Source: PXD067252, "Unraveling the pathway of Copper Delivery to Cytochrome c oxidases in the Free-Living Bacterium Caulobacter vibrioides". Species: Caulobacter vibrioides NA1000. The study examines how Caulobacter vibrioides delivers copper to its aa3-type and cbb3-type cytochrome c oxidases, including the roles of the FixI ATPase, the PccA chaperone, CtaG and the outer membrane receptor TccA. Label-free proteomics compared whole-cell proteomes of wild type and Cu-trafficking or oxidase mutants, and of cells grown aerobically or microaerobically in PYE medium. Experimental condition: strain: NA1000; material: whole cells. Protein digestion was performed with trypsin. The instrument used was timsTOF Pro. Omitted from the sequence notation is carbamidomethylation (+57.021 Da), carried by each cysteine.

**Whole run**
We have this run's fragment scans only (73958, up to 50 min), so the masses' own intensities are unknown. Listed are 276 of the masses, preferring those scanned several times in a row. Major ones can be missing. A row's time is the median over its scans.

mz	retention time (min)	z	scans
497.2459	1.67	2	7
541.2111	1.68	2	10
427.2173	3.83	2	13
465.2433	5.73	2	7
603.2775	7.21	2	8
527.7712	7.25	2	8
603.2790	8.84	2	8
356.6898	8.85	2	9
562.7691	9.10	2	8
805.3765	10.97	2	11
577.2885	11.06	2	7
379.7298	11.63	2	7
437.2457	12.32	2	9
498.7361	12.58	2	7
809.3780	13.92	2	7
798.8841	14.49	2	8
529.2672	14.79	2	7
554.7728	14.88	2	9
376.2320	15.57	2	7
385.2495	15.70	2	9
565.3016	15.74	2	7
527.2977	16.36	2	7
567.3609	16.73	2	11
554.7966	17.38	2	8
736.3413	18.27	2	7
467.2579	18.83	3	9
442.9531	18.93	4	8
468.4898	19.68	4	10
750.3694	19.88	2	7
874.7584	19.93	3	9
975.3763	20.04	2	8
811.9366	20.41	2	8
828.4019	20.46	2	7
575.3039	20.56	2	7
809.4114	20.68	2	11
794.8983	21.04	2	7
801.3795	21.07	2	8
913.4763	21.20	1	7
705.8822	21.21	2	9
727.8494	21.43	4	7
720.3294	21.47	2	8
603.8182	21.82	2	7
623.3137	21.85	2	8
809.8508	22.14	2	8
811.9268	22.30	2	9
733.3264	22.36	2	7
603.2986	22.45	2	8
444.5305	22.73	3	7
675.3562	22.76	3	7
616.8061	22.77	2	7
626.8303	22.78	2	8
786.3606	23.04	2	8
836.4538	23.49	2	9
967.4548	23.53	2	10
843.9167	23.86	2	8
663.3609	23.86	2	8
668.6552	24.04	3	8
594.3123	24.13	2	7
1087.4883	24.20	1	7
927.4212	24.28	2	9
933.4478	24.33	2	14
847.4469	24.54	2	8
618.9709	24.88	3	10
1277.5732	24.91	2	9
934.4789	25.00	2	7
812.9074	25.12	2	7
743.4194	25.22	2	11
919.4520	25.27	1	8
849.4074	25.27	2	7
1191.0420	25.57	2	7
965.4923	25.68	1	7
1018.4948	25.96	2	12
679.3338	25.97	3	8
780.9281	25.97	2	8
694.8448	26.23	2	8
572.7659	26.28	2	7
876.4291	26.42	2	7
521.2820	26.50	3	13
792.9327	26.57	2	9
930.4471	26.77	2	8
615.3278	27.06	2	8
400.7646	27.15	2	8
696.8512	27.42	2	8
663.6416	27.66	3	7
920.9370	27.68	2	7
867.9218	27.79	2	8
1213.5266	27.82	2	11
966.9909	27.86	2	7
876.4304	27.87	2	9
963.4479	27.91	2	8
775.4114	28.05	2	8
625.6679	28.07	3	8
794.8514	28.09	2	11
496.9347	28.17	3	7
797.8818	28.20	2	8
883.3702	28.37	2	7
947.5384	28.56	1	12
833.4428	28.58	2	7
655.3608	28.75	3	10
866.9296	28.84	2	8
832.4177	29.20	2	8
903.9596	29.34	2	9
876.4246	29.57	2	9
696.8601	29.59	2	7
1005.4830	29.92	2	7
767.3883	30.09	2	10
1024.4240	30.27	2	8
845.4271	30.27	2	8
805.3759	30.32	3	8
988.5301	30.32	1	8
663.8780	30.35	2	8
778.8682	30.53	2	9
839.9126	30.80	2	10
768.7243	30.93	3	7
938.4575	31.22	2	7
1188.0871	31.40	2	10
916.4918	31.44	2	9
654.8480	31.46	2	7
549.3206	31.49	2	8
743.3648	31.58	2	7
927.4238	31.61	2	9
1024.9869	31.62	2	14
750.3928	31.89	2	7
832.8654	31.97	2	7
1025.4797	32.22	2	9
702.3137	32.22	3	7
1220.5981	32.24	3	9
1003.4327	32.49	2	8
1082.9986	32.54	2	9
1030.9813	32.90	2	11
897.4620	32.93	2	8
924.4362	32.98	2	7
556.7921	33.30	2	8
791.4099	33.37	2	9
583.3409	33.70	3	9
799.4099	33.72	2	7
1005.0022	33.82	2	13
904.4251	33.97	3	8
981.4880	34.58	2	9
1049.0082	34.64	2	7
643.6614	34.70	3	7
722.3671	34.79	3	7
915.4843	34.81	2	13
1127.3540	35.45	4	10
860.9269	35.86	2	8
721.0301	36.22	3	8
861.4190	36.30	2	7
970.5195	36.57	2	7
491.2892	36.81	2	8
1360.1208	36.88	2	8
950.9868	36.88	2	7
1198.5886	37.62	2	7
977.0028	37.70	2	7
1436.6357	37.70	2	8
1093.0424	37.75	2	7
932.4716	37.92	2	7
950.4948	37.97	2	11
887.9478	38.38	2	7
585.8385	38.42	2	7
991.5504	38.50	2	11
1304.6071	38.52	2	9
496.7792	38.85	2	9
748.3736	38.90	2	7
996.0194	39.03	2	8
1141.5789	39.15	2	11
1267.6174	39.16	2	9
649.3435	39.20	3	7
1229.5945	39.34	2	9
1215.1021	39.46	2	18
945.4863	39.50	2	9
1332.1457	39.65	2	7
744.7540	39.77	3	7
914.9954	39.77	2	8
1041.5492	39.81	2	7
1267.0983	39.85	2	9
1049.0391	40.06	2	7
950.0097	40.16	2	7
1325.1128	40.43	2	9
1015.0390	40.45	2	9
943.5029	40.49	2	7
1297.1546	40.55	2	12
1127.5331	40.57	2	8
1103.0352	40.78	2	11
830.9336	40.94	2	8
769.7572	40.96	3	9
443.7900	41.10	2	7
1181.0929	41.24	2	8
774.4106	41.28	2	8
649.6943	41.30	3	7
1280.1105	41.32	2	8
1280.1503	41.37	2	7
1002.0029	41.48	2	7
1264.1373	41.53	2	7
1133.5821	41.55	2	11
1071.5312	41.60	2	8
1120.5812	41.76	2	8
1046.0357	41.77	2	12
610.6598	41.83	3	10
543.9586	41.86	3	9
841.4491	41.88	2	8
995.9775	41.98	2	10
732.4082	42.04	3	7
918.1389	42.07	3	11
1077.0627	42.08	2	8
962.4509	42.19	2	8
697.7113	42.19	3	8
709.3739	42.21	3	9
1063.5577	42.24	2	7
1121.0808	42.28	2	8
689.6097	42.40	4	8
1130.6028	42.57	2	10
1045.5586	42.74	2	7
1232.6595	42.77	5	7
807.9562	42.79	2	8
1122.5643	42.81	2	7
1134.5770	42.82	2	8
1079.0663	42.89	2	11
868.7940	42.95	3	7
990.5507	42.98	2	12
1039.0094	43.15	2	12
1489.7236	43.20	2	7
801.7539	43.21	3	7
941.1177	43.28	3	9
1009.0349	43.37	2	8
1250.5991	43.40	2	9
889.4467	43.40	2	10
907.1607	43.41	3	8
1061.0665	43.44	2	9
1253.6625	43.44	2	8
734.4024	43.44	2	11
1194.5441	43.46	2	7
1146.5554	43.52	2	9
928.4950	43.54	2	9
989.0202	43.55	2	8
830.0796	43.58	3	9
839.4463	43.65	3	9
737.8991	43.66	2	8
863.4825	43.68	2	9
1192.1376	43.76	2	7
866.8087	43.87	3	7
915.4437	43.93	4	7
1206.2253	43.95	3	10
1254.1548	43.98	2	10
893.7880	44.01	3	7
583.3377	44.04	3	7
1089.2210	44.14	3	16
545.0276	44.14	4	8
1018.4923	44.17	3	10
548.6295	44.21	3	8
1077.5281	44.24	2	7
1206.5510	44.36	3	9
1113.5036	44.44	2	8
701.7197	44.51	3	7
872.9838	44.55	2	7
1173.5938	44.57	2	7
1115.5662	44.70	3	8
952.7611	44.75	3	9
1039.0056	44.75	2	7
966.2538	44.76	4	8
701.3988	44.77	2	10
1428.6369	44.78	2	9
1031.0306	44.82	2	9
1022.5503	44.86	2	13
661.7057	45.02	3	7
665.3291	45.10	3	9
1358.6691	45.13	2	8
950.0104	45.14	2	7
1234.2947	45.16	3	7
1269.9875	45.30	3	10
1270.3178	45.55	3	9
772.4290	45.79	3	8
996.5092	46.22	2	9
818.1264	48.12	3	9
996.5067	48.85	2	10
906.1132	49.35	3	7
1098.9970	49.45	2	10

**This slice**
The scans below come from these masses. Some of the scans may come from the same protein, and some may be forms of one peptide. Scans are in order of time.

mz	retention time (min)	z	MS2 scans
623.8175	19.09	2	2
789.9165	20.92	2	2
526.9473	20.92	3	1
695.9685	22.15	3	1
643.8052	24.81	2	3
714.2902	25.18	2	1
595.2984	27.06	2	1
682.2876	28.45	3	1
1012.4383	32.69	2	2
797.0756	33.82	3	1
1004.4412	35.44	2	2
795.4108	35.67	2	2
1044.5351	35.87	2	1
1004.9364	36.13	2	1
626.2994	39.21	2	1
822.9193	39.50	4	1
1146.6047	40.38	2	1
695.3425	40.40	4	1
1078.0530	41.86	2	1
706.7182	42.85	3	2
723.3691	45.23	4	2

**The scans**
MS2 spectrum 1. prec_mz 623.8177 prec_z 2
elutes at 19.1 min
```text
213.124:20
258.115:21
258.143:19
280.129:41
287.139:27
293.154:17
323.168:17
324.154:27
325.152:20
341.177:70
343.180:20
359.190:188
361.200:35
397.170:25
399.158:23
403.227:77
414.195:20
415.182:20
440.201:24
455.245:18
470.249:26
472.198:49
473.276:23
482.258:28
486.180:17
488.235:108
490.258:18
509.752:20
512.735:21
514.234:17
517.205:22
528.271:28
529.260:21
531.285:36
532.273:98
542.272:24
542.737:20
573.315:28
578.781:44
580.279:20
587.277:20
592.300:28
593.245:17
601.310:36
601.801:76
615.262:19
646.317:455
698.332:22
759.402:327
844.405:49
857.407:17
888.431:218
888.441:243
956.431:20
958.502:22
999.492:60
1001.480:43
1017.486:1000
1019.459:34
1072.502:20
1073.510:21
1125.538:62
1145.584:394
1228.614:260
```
Proposed peptide: SIASELQDEVR
Confidence: confident
Explained peaks: 646.317 (y5) | 759.402 (y6) | 888.441 (y7) | 359.190 (b4) | 488.235 (b5) | 403.227 (y3) | 341.177 (b4-18) | 844.405 (b8) | 601.310 (b6) | 1073.510 (b10 M+1) | 1072.502 (b10) | 956.431 (b9-17)

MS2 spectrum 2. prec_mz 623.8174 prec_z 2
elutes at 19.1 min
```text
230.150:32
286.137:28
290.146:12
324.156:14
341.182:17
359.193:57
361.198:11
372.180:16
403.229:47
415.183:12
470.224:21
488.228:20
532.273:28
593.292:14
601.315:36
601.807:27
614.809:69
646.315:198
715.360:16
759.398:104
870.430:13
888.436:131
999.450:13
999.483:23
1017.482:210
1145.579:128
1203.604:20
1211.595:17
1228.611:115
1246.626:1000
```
The same precursor as scan 1 and at about the same time. The peaks in common include scan 1's b4, b5, b6, y3, y5, y6 and y7.
Proposed peptide: SIASELQDEVR
Confidence: fairly confident
Explained peaks: 1246.626 (prec) | 646.315 (y5) | 888.436 (y7) | 759.398 (y6) | 614.809 (prec-18^2+) | 359.193 (b4) | 403.229 (y3) | 601.315 (b6) | 470.224 (b5-18) | 488.228 (b5) | 341.182 (b4-18) | 870.430 (y7-18)

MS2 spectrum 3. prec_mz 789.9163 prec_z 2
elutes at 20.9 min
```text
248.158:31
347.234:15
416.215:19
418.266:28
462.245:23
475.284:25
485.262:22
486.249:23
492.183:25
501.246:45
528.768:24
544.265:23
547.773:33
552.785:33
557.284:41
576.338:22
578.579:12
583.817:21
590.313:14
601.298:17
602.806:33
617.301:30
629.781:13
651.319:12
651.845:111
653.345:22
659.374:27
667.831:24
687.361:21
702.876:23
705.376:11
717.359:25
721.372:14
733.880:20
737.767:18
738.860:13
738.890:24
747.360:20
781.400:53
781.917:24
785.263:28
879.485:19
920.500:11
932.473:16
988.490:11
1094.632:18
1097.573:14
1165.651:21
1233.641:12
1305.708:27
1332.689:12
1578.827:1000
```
Proposed peptide: LYHAFNKETGAVTK
Confidence: confident
Explained peaks: 1578.827 (prec) | 651.845 (y12^2+) | 781.400 (prec-17^2+) | 552.785 (b9^2+) | 248.158 (y2) | 418.266 (y4) | 475.284 (y5) | 544.265 (b9-17^2+) | 576.338 (y6) | 687.361 (y7-18) | 347.234 (y3) | 705.376 (y7)

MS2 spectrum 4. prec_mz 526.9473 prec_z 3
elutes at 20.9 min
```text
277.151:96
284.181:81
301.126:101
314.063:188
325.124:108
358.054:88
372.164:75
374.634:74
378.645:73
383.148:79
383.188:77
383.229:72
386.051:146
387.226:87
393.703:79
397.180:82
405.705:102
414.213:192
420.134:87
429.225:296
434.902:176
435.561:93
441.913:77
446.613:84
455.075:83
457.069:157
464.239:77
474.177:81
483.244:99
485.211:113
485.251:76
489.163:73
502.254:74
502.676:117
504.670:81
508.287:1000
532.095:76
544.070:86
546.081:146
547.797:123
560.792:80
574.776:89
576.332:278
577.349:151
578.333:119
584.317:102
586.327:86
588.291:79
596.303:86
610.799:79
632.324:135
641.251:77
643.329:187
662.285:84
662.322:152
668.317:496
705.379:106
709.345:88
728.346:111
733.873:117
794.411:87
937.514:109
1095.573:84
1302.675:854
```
Proposed peptide: LYHAFNKETGAVTK
Confidence: fairly confident
Explained peaks: 1302.675 (y12) | 429.225 (b7-17^2+) | 576.332 (y6) | 414.213 (b3) | 643.329 (y12-17^2+) | 434.902 (y12^3+) | 632.324 (b5) | 547.797 (y10^2+) | 728.346 (b6-18) | 705.379 (y7) | 277.151 (b2) | 485.251 (b4) | 372.164 (YHA internal) | 502.254 (b8^2+)

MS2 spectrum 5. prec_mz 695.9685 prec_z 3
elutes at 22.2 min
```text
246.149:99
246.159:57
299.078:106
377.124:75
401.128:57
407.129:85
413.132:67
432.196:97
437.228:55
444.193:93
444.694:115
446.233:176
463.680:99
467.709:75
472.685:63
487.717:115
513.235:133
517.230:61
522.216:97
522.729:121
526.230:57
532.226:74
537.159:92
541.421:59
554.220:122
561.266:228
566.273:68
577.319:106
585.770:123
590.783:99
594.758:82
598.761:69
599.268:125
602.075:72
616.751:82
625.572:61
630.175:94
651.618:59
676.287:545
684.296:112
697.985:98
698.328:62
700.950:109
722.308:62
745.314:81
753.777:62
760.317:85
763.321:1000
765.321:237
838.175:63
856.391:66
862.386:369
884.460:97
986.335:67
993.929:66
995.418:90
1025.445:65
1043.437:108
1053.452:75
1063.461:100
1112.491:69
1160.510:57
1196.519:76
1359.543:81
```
Proposed peptide: VGNGHVYCSSYVSDDEAAR
Confidence: confident
Explained peaks: 763.321 (y7) | 676.287 (y6) | 862.386 (y8) | 561.266 (y5) | 446.233 (y4) | 513.235 (y9^2+) | 487.717 (b9^2+) | 1043.437 (b10-18) | 522.216 (b10-18^2+) | 444.193 (b8^2+) | 745.314 (y7-18) | 1359.543 (y12) | 1112.491 (y10) | 993.929 (y18^2+) | 1025.445 (y9) | 246.159 (y2)

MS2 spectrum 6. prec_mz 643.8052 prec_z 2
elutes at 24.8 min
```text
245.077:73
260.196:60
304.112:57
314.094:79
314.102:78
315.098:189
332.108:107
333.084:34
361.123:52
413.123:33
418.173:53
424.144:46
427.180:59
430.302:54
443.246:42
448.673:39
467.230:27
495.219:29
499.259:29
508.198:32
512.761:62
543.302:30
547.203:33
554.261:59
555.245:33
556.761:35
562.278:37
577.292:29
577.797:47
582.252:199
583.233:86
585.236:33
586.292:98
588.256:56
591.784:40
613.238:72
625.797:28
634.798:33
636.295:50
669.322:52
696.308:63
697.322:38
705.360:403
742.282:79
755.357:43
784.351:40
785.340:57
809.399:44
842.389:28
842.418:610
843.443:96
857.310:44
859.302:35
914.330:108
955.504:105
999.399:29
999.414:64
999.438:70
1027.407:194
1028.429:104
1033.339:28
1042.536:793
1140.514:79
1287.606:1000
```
Proposed peptide: DESLHCDGIIK
Confidence: confident
Explained peaks: 1042.536 (y9) | 842.418 (y7) | 705.360 (y6) | 582.252 (b5) | 1027.407 (b9) | 914.330 (b8) | 332.108 (b3) | 955.504 (y8) | 586.292 (y10^2+) | 742.282 (b6) | 314.102 (b3-18) | 245.077 (b2) | 999.414 (a9) | 512.761 (y9-18^2+) | 260.196 (y2) | 427.180 (b4-18) | 554.261 (a5) | 304.112 (a3) | 430.302 (y4) | 857.310 (b7) | 333.084 (CDG internal) | 634.798 (prec-18^2+) | 413.123 (HCD internal) | 577.292 (y10-18^2+)

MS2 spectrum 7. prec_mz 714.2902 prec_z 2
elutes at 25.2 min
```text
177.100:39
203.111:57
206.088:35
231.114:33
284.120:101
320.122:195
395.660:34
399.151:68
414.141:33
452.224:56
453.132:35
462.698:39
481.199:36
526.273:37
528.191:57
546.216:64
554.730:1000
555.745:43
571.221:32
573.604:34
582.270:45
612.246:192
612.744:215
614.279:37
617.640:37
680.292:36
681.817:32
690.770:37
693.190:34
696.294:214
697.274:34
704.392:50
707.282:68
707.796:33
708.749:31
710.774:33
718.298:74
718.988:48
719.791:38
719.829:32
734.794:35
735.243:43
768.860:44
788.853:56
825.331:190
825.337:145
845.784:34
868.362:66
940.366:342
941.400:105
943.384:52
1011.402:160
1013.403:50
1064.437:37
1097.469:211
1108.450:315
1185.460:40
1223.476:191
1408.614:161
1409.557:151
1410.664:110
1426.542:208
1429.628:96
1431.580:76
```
Proposed peptide: GFDPADEDEYNR
Confidence: confident
Explained peaks: 554.730 (y9^2+) | 940.366 (y7) | 1108.450 (y9) | 612.744 (y10^2+ M+1) | 696.294 (y5) | 320.122 (b3) | 612.246 (y10^2+) | 1223.476 (y10) | 1011.402 (y8) | 825.337 (y6) | 399.151 (DPAD internal) | 546.216 (y9-17^2+) | 528.191 (PADED internal) | 452.224 (y3) | 177.100 (a2)

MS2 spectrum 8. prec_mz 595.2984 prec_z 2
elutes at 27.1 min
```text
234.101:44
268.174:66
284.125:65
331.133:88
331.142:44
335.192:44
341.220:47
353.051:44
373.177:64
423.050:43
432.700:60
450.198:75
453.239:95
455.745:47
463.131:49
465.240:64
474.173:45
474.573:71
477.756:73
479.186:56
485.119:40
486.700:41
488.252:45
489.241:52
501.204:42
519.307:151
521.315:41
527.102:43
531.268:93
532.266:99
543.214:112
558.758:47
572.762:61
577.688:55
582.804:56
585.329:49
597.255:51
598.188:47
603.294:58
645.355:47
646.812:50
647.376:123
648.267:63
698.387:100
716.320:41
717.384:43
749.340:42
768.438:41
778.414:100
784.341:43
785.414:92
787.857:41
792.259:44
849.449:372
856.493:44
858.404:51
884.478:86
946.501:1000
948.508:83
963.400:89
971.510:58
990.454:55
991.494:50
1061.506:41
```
Proposed peptide: AGDPAMQALTSK
Confidence: confident
Explained peaks: 946.501 (y9) | 849.449 (y8) | 519.307 (y5) | 647.376 (y6) | 778.414 (y7) | 531.268 (y10^2+) | 284.125 (DPA internal) | 465.240 (y9-17^2+) | 331.142 (AMQ internal) | 335.192 (y3)

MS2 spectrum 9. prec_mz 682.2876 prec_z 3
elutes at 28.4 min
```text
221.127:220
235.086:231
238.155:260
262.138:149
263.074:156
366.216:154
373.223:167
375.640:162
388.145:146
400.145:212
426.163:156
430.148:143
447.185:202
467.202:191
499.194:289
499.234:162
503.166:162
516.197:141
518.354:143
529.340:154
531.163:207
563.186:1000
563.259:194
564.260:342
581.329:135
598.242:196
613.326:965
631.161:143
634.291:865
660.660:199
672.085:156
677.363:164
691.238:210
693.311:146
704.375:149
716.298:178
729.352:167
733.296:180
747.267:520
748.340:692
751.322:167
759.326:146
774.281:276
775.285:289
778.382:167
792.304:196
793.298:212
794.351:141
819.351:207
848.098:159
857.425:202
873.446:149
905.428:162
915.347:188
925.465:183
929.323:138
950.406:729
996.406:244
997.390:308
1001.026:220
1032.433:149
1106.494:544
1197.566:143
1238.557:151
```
Proposed peptide: HDYM[Oxidation]QTFGVDSNADICR
Confidence: confident
Explained peaks: 563.186 (b4) | 634.291 (y5) | 950.406 (y8) | 748.340 (y6) | 1106.494 (y10) | 499.194 (b4-64) | 775.285 (b6-17) | 774.281 (b6-18) | 996.406 (b8) | 235.086 (b2-18) | 691.238 (b5) | 792.304 (b6) | 563.259 (y4) | 733.296 (b13-17^2+) | 1032.433 (y9-17) | 388.145 (b6-17^2+)

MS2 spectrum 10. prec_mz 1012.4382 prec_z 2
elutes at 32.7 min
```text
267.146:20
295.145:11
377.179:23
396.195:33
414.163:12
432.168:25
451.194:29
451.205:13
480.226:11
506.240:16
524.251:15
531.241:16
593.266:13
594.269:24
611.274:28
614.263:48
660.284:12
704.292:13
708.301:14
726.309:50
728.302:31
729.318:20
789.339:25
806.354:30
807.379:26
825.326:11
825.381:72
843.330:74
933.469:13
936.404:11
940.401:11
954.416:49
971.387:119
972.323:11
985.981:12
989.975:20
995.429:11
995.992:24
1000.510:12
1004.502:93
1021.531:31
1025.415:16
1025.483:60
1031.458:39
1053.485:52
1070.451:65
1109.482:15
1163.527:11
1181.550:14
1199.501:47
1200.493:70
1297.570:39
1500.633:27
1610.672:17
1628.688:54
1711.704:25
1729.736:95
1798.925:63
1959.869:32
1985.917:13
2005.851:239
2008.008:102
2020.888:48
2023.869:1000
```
Proposed peptide: FFTQSDVEVQDNYM[Oxidation]ER
Confidence: confident
Explained peaks: 2023.869 (prec) | 971.387 (y7) | 1729.736 (y14) | 843.330 (y6) | 825.381 (b7) | 1070.451 (y8) | 1628.688 (y13) | 1053.485 (b9) | 726.309 (b6) | 954.416 (b8) | 614.263 (y4) | 1199.501 (y9) | 396.195 (b3) | 728.302 (y5) | 451.194 (y3) | 611.274 (b5) | 1500.633 (y12) | 807.379 (b7-18) | 1711.704 (y14-18) | 267.146 (a2) | 1610.672 (y13-18) | 506.240 (b4-18) | 524.251 (b4) | 708.301 (b6-18) | 1181.550 (b10) | 593.266 (b5-18) | 825.326 (y6-18) | 1163.527 (b10-18) | 936.404 (b8-18) | 295.145 (b2)

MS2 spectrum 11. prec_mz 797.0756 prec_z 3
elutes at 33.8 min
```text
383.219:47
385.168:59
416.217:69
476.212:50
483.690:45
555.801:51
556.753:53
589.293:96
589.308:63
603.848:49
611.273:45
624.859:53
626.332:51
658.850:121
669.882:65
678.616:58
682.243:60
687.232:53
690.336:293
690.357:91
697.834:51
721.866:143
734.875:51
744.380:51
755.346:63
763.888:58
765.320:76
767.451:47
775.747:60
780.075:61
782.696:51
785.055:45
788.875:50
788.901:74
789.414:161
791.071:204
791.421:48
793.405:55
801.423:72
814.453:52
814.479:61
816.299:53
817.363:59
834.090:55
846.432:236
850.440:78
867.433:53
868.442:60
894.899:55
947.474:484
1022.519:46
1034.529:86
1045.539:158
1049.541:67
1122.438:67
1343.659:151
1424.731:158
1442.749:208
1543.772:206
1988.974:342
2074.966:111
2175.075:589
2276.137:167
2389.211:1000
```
Proposed peptide: ITSVQQRPNDGFVTGVTLEDGR
Confidence: confident
Explained peaks: 2389.211 (prec) | 2175.075 (y20) | 947.474 (y9) | 1988.974 (y18) | 690.336 (y6) | 846.432 (y8) | 1442.749 (b13) | 1543.772 (b14) | 791.071 (prec-18^3+) | 2276.137 (y21) | 789.414 (y7) | 1424.731 (b13-18) | 1343.659 (b12) | 721.866 (b13^2+) | 589.293 (y5) | 850.440 (b16^2+) | 763.888 (b14-17^2+) | 476.212 (y4) | 788.875 (y15^2+)

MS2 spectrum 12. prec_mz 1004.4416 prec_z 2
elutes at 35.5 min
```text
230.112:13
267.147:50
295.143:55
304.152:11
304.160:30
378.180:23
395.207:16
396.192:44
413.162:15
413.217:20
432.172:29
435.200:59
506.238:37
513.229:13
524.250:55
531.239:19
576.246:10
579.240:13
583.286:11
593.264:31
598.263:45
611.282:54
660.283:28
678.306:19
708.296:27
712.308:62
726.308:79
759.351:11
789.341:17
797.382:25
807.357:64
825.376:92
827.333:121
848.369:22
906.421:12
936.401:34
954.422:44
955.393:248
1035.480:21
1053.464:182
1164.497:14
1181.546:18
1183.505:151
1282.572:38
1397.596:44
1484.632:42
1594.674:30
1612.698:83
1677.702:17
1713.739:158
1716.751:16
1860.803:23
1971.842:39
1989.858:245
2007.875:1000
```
Relative to scan 10, the neutral mass is about 15.99 Da lighter. The peaks in common include scan 10's b2, b3, b4, b5, b6, b7, b8 and b10. Shifted by that mass: that scan's y3 to 435.200, y4 to 598.263, y5 to 712.308, y6 to 827.333, y7 to 955.393.
Proposed peptide: FFTQSDVEVQDNYMER
Confidence: confident
Explained peaks: 2007.875 (prec) | 955.393 (y7) | 1713.739 (y14) | 1183.505 (y9) | 827.333 (y6) | 825.376 (b7) | 1612.698 (y13) | 726.308 (b6) | 712.308 (y5) | 435.200 (y3) | 524.250 (b4) | 295.143 (b2) | 611.282 (b5) | 267.147 (a2) | 598.263 (y4) | 954.422 (b8) | 1397.596 (y11) | 396.192 (b3) | 1484.632 (y12) | 1282.572 (y10) | 506.238 (b4-18) | 936.401 (b8-18) | 1594.674 (y13-18) | 304.160 (y2) | 432.172 (TQSD internal) | 708.296 (b6-18) | 797.382 (a7) | 1860.803 (y15) | 378.180 (b3-18) | 848.369 (y14-18^2+) | 1035.480 (b9-18) | 1181.546 (b10) | 230.112 (TQ internal) | 583.286 (a5)

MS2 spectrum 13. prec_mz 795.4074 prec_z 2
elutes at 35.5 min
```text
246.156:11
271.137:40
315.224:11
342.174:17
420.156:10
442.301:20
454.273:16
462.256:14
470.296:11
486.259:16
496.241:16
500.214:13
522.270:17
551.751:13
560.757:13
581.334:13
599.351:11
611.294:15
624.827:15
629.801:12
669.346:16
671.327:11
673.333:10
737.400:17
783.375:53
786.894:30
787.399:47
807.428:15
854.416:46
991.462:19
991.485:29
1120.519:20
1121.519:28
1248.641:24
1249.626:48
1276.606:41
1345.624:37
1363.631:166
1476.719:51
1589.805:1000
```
Proposed peptide: LLSGVEHANFFEAR
Confidence: confident
Explained peaks: 1589.805 (prec) | 1363.631 (y12) | 783.375 (y6) | 1476.719 (y13) | 787.399 (prec-17^2+ M+1) | 854.416 (y7) | 1276.606 (y11) | 1345.624 (y12-18) | 786.894 (prec-17^2+) | 991.485 (y8) | 1121.519 (y9 M+1) | 442.301 (a5) | 1120.519 (y9) | 522.270 (y4) | 496.241 (y8^2+) | 669.346 (y5) | 807.428 (b8) | 551.751 (y9-18^2+) | 581.334 (b6-18) | 560.757 (y9^2+) | 629.801 (y11-18^2+) | 246.156 (y2) | 470.296 (b5) | 599.351 (b6)

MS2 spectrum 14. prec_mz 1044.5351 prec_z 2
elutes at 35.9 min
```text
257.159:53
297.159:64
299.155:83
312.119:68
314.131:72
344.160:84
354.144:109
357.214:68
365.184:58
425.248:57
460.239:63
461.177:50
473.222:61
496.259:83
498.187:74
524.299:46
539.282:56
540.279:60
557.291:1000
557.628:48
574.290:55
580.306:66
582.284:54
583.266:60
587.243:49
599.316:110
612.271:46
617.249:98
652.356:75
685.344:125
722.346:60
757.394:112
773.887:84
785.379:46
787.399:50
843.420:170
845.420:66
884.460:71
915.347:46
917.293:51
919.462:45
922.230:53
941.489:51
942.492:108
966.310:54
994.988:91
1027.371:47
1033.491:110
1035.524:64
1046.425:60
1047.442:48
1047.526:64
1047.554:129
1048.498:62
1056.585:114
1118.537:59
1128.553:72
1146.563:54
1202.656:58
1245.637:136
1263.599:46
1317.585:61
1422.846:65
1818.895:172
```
Proposed peptide: VVASGGAGADTFLVSAQPPTDK
Confidence: confident
Explained peaks: 557.291 (y5) | 1818.895 (y19) | 843.420 (y8) | 1245.637 (b14) | 685.344 (y6) | 599.316 (b8) | 1033.491 (b12) | 942.492 (y9) | 994.988 (y21^2+) | 773.887 (y15^2+) | 652.356 (y12^2+) | 1128.553 (b13-18) | 357.214 (b4) | 1035.524 (prec-18^2+) | 460.239 (y4) | 1202.656 (y11) | 539.282 (y5-18) | 1146.563 (b13) | 785.379 (b10)

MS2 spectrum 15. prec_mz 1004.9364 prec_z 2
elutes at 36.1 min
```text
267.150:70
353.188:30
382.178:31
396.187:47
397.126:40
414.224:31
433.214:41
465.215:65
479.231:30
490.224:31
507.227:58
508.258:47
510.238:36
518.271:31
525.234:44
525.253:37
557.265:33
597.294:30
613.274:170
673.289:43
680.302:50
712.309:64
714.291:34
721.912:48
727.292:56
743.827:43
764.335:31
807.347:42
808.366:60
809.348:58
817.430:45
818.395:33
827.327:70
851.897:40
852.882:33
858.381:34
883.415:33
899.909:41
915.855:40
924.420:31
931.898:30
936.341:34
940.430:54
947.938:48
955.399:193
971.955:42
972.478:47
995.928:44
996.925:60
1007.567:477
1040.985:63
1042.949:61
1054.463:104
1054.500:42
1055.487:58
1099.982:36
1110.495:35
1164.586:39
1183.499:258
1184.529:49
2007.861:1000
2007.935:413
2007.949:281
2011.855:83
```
Relative to scan 12, this peptide measures about 0.99 Da heavier. Shared peaks include that scan's b3, y5, y6 and y9. Moved by the same mass: that scan's b4 to 525.234, b6 to 727.292, b8 to 955.399.
Proposed peptide: FFTQ[Deamidated]SDVEVQDNYMER
Confidence: confident
Explained peaks: 1183.499 (y9) | 955.399 (b8) | 1054.463 (b9) | 267.150 (a2) | 827.327 (y6) | 712.309 (y5) | 808.366 (b7-18) | 507.227 (b4-18) | 809.348 (b7-17) | 727.292 (b6) | 396.187 (b3) | 525.234 (b4) | 995.928 (prec-18^2+) | 807.347 (y13^2+)

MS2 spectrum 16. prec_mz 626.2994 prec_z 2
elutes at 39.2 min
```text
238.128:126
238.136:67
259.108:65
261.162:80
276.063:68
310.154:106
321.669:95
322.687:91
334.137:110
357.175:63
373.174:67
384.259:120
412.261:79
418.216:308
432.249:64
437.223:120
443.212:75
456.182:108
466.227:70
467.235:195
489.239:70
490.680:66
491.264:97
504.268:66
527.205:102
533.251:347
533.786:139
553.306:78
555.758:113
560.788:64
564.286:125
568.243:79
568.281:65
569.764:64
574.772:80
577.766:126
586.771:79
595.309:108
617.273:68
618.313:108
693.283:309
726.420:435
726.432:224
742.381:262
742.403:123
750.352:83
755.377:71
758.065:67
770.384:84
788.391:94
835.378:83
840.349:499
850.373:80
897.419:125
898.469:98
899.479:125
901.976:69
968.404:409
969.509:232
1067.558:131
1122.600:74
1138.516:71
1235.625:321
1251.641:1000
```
Proposed peptide: LGIQFCDWGR
Confidence: confident
Explained peaks: 840.349 (y6) | 968.404 (y7) | 533.251 (y4) | 693.283 (y5) | 418.216 (y3) | 412.261 (b4) | 1138.516 (y9) | 569.764 (y9^2+)

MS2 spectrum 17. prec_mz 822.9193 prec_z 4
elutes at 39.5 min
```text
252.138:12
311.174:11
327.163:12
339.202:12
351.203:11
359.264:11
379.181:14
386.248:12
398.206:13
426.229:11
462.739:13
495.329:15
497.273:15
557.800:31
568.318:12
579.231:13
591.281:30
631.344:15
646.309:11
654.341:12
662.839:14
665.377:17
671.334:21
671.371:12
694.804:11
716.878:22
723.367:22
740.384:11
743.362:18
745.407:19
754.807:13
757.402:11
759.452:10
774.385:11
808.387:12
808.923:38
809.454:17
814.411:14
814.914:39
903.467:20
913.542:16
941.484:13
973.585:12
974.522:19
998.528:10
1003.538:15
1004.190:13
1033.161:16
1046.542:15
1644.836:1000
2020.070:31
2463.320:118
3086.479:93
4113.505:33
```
Proposed peptide: IMADLAAAVTRTVEAMPTHESFLRAMAQTR
Confidence: tentative
Other contenders: AAPSAVETSLADLDVDGMSPREALEALYRLK (doubtful)
Explained peaks under the best match: 1644.836 (b16) | 814.411 (b16-17^2+) | 757.402 (b8) | 774.385 (y13^2+)

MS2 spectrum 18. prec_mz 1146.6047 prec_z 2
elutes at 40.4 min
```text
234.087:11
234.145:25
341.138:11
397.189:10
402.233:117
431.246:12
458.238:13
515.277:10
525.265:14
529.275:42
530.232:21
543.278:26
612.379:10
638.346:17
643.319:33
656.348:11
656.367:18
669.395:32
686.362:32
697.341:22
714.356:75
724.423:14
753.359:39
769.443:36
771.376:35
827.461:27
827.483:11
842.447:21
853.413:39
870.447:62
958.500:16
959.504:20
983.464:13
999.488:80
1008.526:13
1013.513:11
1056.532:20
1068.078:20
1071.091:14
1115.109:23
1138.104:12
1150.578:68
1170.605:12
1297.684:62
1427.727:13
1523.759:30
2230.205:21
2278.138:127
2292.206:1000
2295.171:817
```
Proposed peptide: SAPSSLILPGLM[Oxidation]TPSGGYKPFR
Confidence: tentative
Explained peaks: 2292.206 (prec) | 769.443 (b8) | 1523.759 (y14) | 543.278 (b6) | 656.367 (b7) | 638.346 (b7-18) | 525.265 (b6-18) | 1008.526 (y9) | 1138.104 (prec-17^2+)

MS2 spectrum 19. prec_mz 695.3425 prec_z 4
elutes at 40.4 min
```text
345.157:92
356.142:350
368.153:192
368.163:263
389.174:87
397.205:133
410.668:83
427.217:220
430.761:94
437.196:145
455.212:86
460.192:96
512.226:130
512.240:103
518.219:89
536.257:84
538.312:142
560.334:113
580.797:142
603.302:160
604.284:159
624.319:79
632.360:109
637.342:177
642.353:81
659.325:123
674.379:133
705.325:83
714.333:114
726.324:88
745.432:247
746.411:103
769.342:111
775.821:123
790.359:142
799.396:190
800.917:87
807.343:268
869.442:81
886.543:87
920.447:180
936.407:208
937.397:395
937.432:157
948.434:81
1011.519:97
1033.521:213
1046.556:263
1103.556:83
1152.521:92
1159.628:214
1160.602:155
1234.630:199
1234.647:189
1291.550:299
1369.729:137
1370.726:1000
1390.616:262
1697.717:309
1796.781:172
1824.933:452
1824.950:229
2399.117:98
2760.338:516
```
Proposed peptide: QQQVHWM[Oxidation]PEEVPLGEDLKDWAVK
Confidence: fairly confident
Explained peaks: 1370.726 (y12) | 1824.933 (y16) | 937.397 (b7-17) | 356.142 (PEE internal) | 1291.550 (b10-18) | 1390.616 (b11-18) | 936.407 (b7-18) | 368.153 (b3-17) | 637.342 (y11^2+) | 603.302 (b5-18) | 604.284 (b5-17) | 1160.602 (y10) | 580.797 (y10^2+) | 790.359 (b6-17) | 397.205 (PLGE internal) | 746.411 (y6) | 455.212 (PEEV internal) | 1103.556 (y9)
Another precursor seems to contribute: HRPDYTPHVDCGDFVVVINADKVK, charge 4, m/z 696.10; its peaks: 560.334 (y5) | 674.379 (y6) | 1697.717 (b14) | 1796.781 (b15)

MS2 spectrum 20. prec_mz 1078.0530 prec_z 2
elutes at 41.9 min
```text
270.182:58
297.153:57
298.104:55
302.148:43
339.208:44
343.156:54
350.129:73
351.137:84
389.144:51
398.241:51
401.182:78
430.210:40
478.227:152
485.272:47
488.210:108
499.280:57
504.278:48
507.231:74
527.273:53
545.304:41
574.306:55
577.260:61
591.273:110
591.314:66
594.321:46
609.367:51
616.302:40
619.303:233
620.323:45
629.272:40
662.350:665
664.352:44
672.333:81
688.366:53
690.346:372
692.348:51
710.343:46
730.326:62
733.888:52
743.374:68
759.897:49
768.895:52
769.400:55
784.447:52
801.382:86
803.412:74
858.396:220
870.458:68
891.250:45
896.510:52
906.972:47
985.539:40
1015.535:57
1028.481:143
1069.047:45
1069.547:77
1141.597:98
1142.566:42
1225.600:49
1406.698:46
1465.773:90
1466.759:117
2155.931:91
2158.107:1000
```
Proposed peptide: GEGVYLAPGAVLAVGATMEHGR
Confidence: fairly confident
Explained peaks: 662.350 (a7) | 690.346 (b7) | 619.303 (b6) | 858.396 (y8) | 1028.481 (y10) | 488.210 (b5-18) | 1141.597 (y11) | 1465.773 (y15) | 801.382 (y7) | 672.333 (b7-18) | 1069.547 (prec-17^2+) | 591.314 (a6) | 730.326 (y6) | 297.153 (APGA internal) | 769.400 (b8-18) | 343.156 (b4) | 768.895 (y16^2+) | 759.897 (y16-18^2+) | 906.972 (y18^2+) | 1069.047 (prec-18^2+) | 629.272 (y5)

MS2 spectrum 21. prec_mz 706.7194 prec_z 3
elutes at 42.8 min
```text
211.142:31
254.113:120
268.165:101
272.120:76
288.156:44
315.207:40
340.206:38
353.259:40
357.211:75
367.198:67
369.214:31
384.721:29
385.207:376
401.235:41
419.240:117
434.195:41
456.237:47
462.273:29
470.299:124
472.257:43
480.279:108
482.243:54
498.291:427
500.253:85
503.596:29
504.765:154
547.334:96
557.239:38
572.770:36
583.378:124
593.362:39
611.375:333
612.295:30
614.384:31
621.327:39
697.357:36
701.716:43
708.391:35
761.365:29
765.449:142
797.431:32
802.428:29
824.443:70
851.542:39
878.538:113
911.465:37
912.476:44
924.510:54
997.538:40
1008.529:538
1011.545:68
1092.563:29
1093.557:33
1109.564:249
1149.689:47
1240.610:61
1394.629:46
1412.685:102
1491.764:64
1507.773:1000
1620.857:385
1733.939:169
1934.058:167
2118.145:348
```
Proposed peptide: PSSLILPGLMTPSGGYKPFR
Confidence: confident
Explained peaks: 1507.773 (y14) | 1008.529 (y9) | 498.291 (b5) | 1620.857 (y15) | 385.207 (b4) | 2118.145 (prec) | 611.375 (b6) | 1109.564 (y10) | 1733.939 (y16) | 1934.058 (y18) | 504.765 (y9^2+) | 765.449 (b8) | 470.299 (a5) | 583.378 (a6) | 254.113 (b3-18) | 419.240 (y3) | 878.538 (b9) | 480.279 (b5-18) | 268.165 (LPG internal) | 547.334 (y4) | 500.253 (PGLMT internal) | 272.120 (b3) | 357.211 (a4) | 824.443 (y7) | 367.198 (b4-18) | 1240.610 (y11) | 456.237 (y8^2+) | 288.156 (SSL internal) | 593.362 (b6-18) | 911.465 (y8) | 697.357 (y13-17^2+) | 211.142 (LP internal) | 612.295 (y11-17^2+) | 802.428 (y15-17^2+)

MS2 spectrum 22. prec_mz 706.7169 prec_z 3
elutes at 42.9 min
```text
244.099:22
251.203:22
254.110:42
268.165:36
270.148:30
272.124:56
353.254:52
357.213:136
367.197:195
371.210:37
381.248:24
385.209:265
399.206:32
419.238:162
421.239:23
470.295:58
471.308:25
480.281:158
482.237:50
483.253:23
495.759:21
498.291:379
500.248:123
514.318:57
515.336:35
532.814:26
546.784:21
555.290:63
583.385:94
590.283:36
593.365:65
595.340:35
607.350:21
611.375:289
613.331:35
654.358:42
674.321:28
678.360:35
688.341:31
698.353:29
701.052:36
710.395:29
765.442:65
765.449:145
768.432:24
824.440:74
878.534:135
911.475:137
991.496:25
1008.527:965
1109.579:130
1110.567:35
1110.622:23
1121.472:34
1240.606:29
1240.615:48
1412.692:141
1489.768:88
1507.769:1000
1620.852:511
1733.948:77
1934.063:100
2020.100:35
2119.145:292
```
The same precursor as scan 21 and at about the same time. Recurring here: that scan's y8, y9, y10, y11, y14, y15, y16 and y18.
Proposed peptide: PSSLILPGLMTPSGGYKPFR
Confidence: confident
Explained peaks: 1507.769 (y14) | 1008.527 (y9) | 1620.852 (y15) | 498.291 (b5) | 611.375 (b6) | 385.209 (b4) | 367.197 (b4-18) | 419.238 (y3) | 480.281 (b5-18) | 765.449 (b8) | 911.475 (y8) | 357.213 (a4) | 878.534 (b9) | 1109.579 (y10) | 1934.063 (y18) | 583.385 (a6) | 1489.768 (y14-18) | 1733.948 (y16) | 824.440 (y7) | 593.365 (b6-18) | 555.290 (y10^2+) | 470.295 (a5) | 272.124 (b3) | 1240.615 (y11) | 254.110 (b3-18) | 268.165 (LPG internal) | 701.052 (prec-17^3+) | 399.206 (PGLM internal) | 710.395 (y5) | 991.496 (y9-17) | 381.248 (ILPG internal) | 1110.622 (b11) | 495.759 (y9-18^2+) | 546.784 (y10-17^2+)

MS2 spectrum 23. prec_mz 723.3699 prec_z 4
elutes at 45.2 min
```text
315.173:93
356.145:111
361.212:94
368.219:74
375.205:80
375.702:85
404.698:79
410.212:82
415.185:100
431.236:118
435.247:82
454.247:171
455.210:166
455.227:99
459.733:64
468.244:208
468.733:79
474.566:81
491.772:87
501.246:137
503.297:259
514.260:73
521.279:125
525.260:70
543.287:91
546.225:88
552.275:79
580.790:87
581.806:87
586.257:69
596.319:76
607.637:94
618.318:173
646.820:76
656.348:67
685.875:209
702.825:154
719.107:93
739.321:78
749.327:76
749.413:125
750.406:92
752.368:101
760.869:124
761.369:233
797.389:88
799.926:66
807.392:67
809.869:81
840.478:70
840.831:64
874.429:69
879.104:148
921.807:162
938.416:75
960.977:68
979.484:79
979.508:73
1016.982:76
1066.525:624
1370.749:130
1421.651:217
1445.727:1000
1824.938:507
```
Relative to scan 19, this peptide measures about 112.11 Da heavier. Shared peaks include scan 19's y10^2+, y12 and y16.
Proposed peptide: KQQQVHWMPEEVPLGEDLKDWAVK
Confidence: fairly confident
Explained peaks: 1445.727 (prec^2+) | 1066.525 (b8) | 1824.938 (y16) | 503.297 (y4) | 1421.651 (b11) | 685.875 (y12^2+) | 468.244 (b7^2+) | 618.318 (y5) | 455.210 (PEEV internal) | 702.825 (b11-17^2+) | 501.246 (KDWA internal) | 1370.749 (y12) | 749.413 (b6) | 760.869 (b12^2+) | 356.145 (PEE internal) | 752.368 (b12-17^2+) | 415.185 (LGED internal) | 719.107 (prec-17^4+) | 543.287 (y9-18^2+) | 580.790 (y10^2+) | 474.566 (b11^3+) | 375.205 (b6^2+) | 646.820 (b10^2+) | 525.260 (b8-17^2+) | 799.926 (y14^2+) | 459.733 (b7-17^2+)

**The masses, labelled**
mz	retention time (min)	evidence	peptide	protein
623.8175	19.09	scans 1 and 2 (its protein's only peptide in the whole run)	SIASELQDEVR	DUF2383 domain-containing protein (A0A258DD71) (rests on one peptide)
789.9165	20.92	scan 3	LYHAFNKETGAVTK	Ribonucleoside-diphosphate reductase subunit beta (A0A0H3C4U9)
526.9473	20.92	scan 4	LYHAFNKETGAVTK	Ribonucleoside-diphosphate reductase subunit beta (A0A0H3C4U9)
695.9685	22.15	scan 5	VGNGHVYCSSYVSDDEAAR	Tryptophan halogenase (A0A0H3CBS9)
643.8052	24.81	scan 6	DESLHCDGIIK	Ribonucleoside-diphosphate reductase subunit beta (A0A0H3C4U9)
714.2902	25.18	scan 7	GFDPADEDEYNR	Tryptophan halogenase (A0A0H3CBS9)
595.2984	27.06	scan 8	AGDPAMQALTSK	Calcium-binding protein (A0A0H3C9P8)
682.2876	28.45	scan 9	HDYM[Oxidation]QTFGVDSNADICR	Ribonucleoside-diphosphate reductase subunit beta (A0A0H3C4U9)
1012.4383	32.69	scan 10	FFTQSDVEVQDNYM[Oxidation]ER	Ribonucleoside-diphosphate reductase subunit beta (A0A0H3C4U9)
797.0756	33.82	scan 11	ITSVQQRPNDGFVTGVTLEDGR	Tryptophan halogenase (A0A0H3CBS9)
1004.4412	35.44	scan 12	FFTQSDVEVQDNYMER	Ribonucleoside-diphosphate reductase subunit beta (A0A0H3C4U9)
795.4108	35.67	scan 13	LLSGVEHANFFEAR	Ribonucleoside-diphosphate reductase subunit beta (A0A0H3C4U9)
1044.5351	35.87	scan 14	VVASGGAGADTFLVSAQPPTDK	Calcium-binding protein (A0A0H3C9P8)
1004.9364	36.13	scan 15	FFTQ[Deamidated]SDVEVQDNYMER	Ribonucleoside-diphosphate reductase subunit beta (A0A0H3C4U9)
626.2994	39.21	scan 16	LGIQFCDWGR	Tryptophan halogenase (A0A0H3CBS9)
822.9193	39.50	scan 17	IMADLAAAVTRTVEAMPTHESFLRAMAQTR (uncertain)	a variant or close relative of Tryptophan halogenase (A0A0H3CBS9), if the peptide is right
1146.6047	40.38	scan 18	SAPSSLILPGLM[Oxidation]TPSGGYKPFR (uncertain)	Ribonucleoside-diphosphate reductase subunit beta (A0A0H3C4U9), if the peptide is right
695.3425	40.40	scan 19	QQQVHWM[Oxidation]PEEVPLGEDLKDWAVK	Ribonucleoside-diphosphate reductase subunit beta (A0A0H3C4U9)
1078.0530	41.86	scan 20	GEGVYLAPGAVLAVGATMEHGR	DadA-related amino acid oxidase (A0A0H3C908)
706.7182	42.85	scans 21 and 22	PSSLILPGLMTPSGGYKPFR	Ribonucleoside-diphosphate reductase subunit beta (A0A0H3C4U9)
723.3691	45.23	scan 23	KQQQVHWMPEEVPLGEDLKDWAVK	Ribonucleoside-diphosphate reductase subunit beta (A0A0H3C4U9)

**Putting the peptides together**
- Scans 3, 4, 6, 9, 10, 12, 13, 15, 19, 21, 22 and 23: 8 peptides of Ribonucleoside-diphosphate reductase subunit beta (CCNA_00261, A0A0H3C4U9). These scans cover residues 4-23, 33-56, 71-86, 141-157, 200-224 and 296-309 of its 347 residues. Scan 18 may belong here too.
- Scans 5, 7, 11 and 16: 4 peptides of Tryptophan halogenase (CCNA_02896, A0A0H3CBS9). These scans cover residues 79-88, 185-206, 278-296 and 364-375 of its 502 residues. Scan 17 may belong here too.
- Scans 8 and 14: 2 peptides of Calcium-binding protein (CCNA_02156, A0A0H3C9P8). These scans cover residues 153-164 and 321-342 of its 470 residues.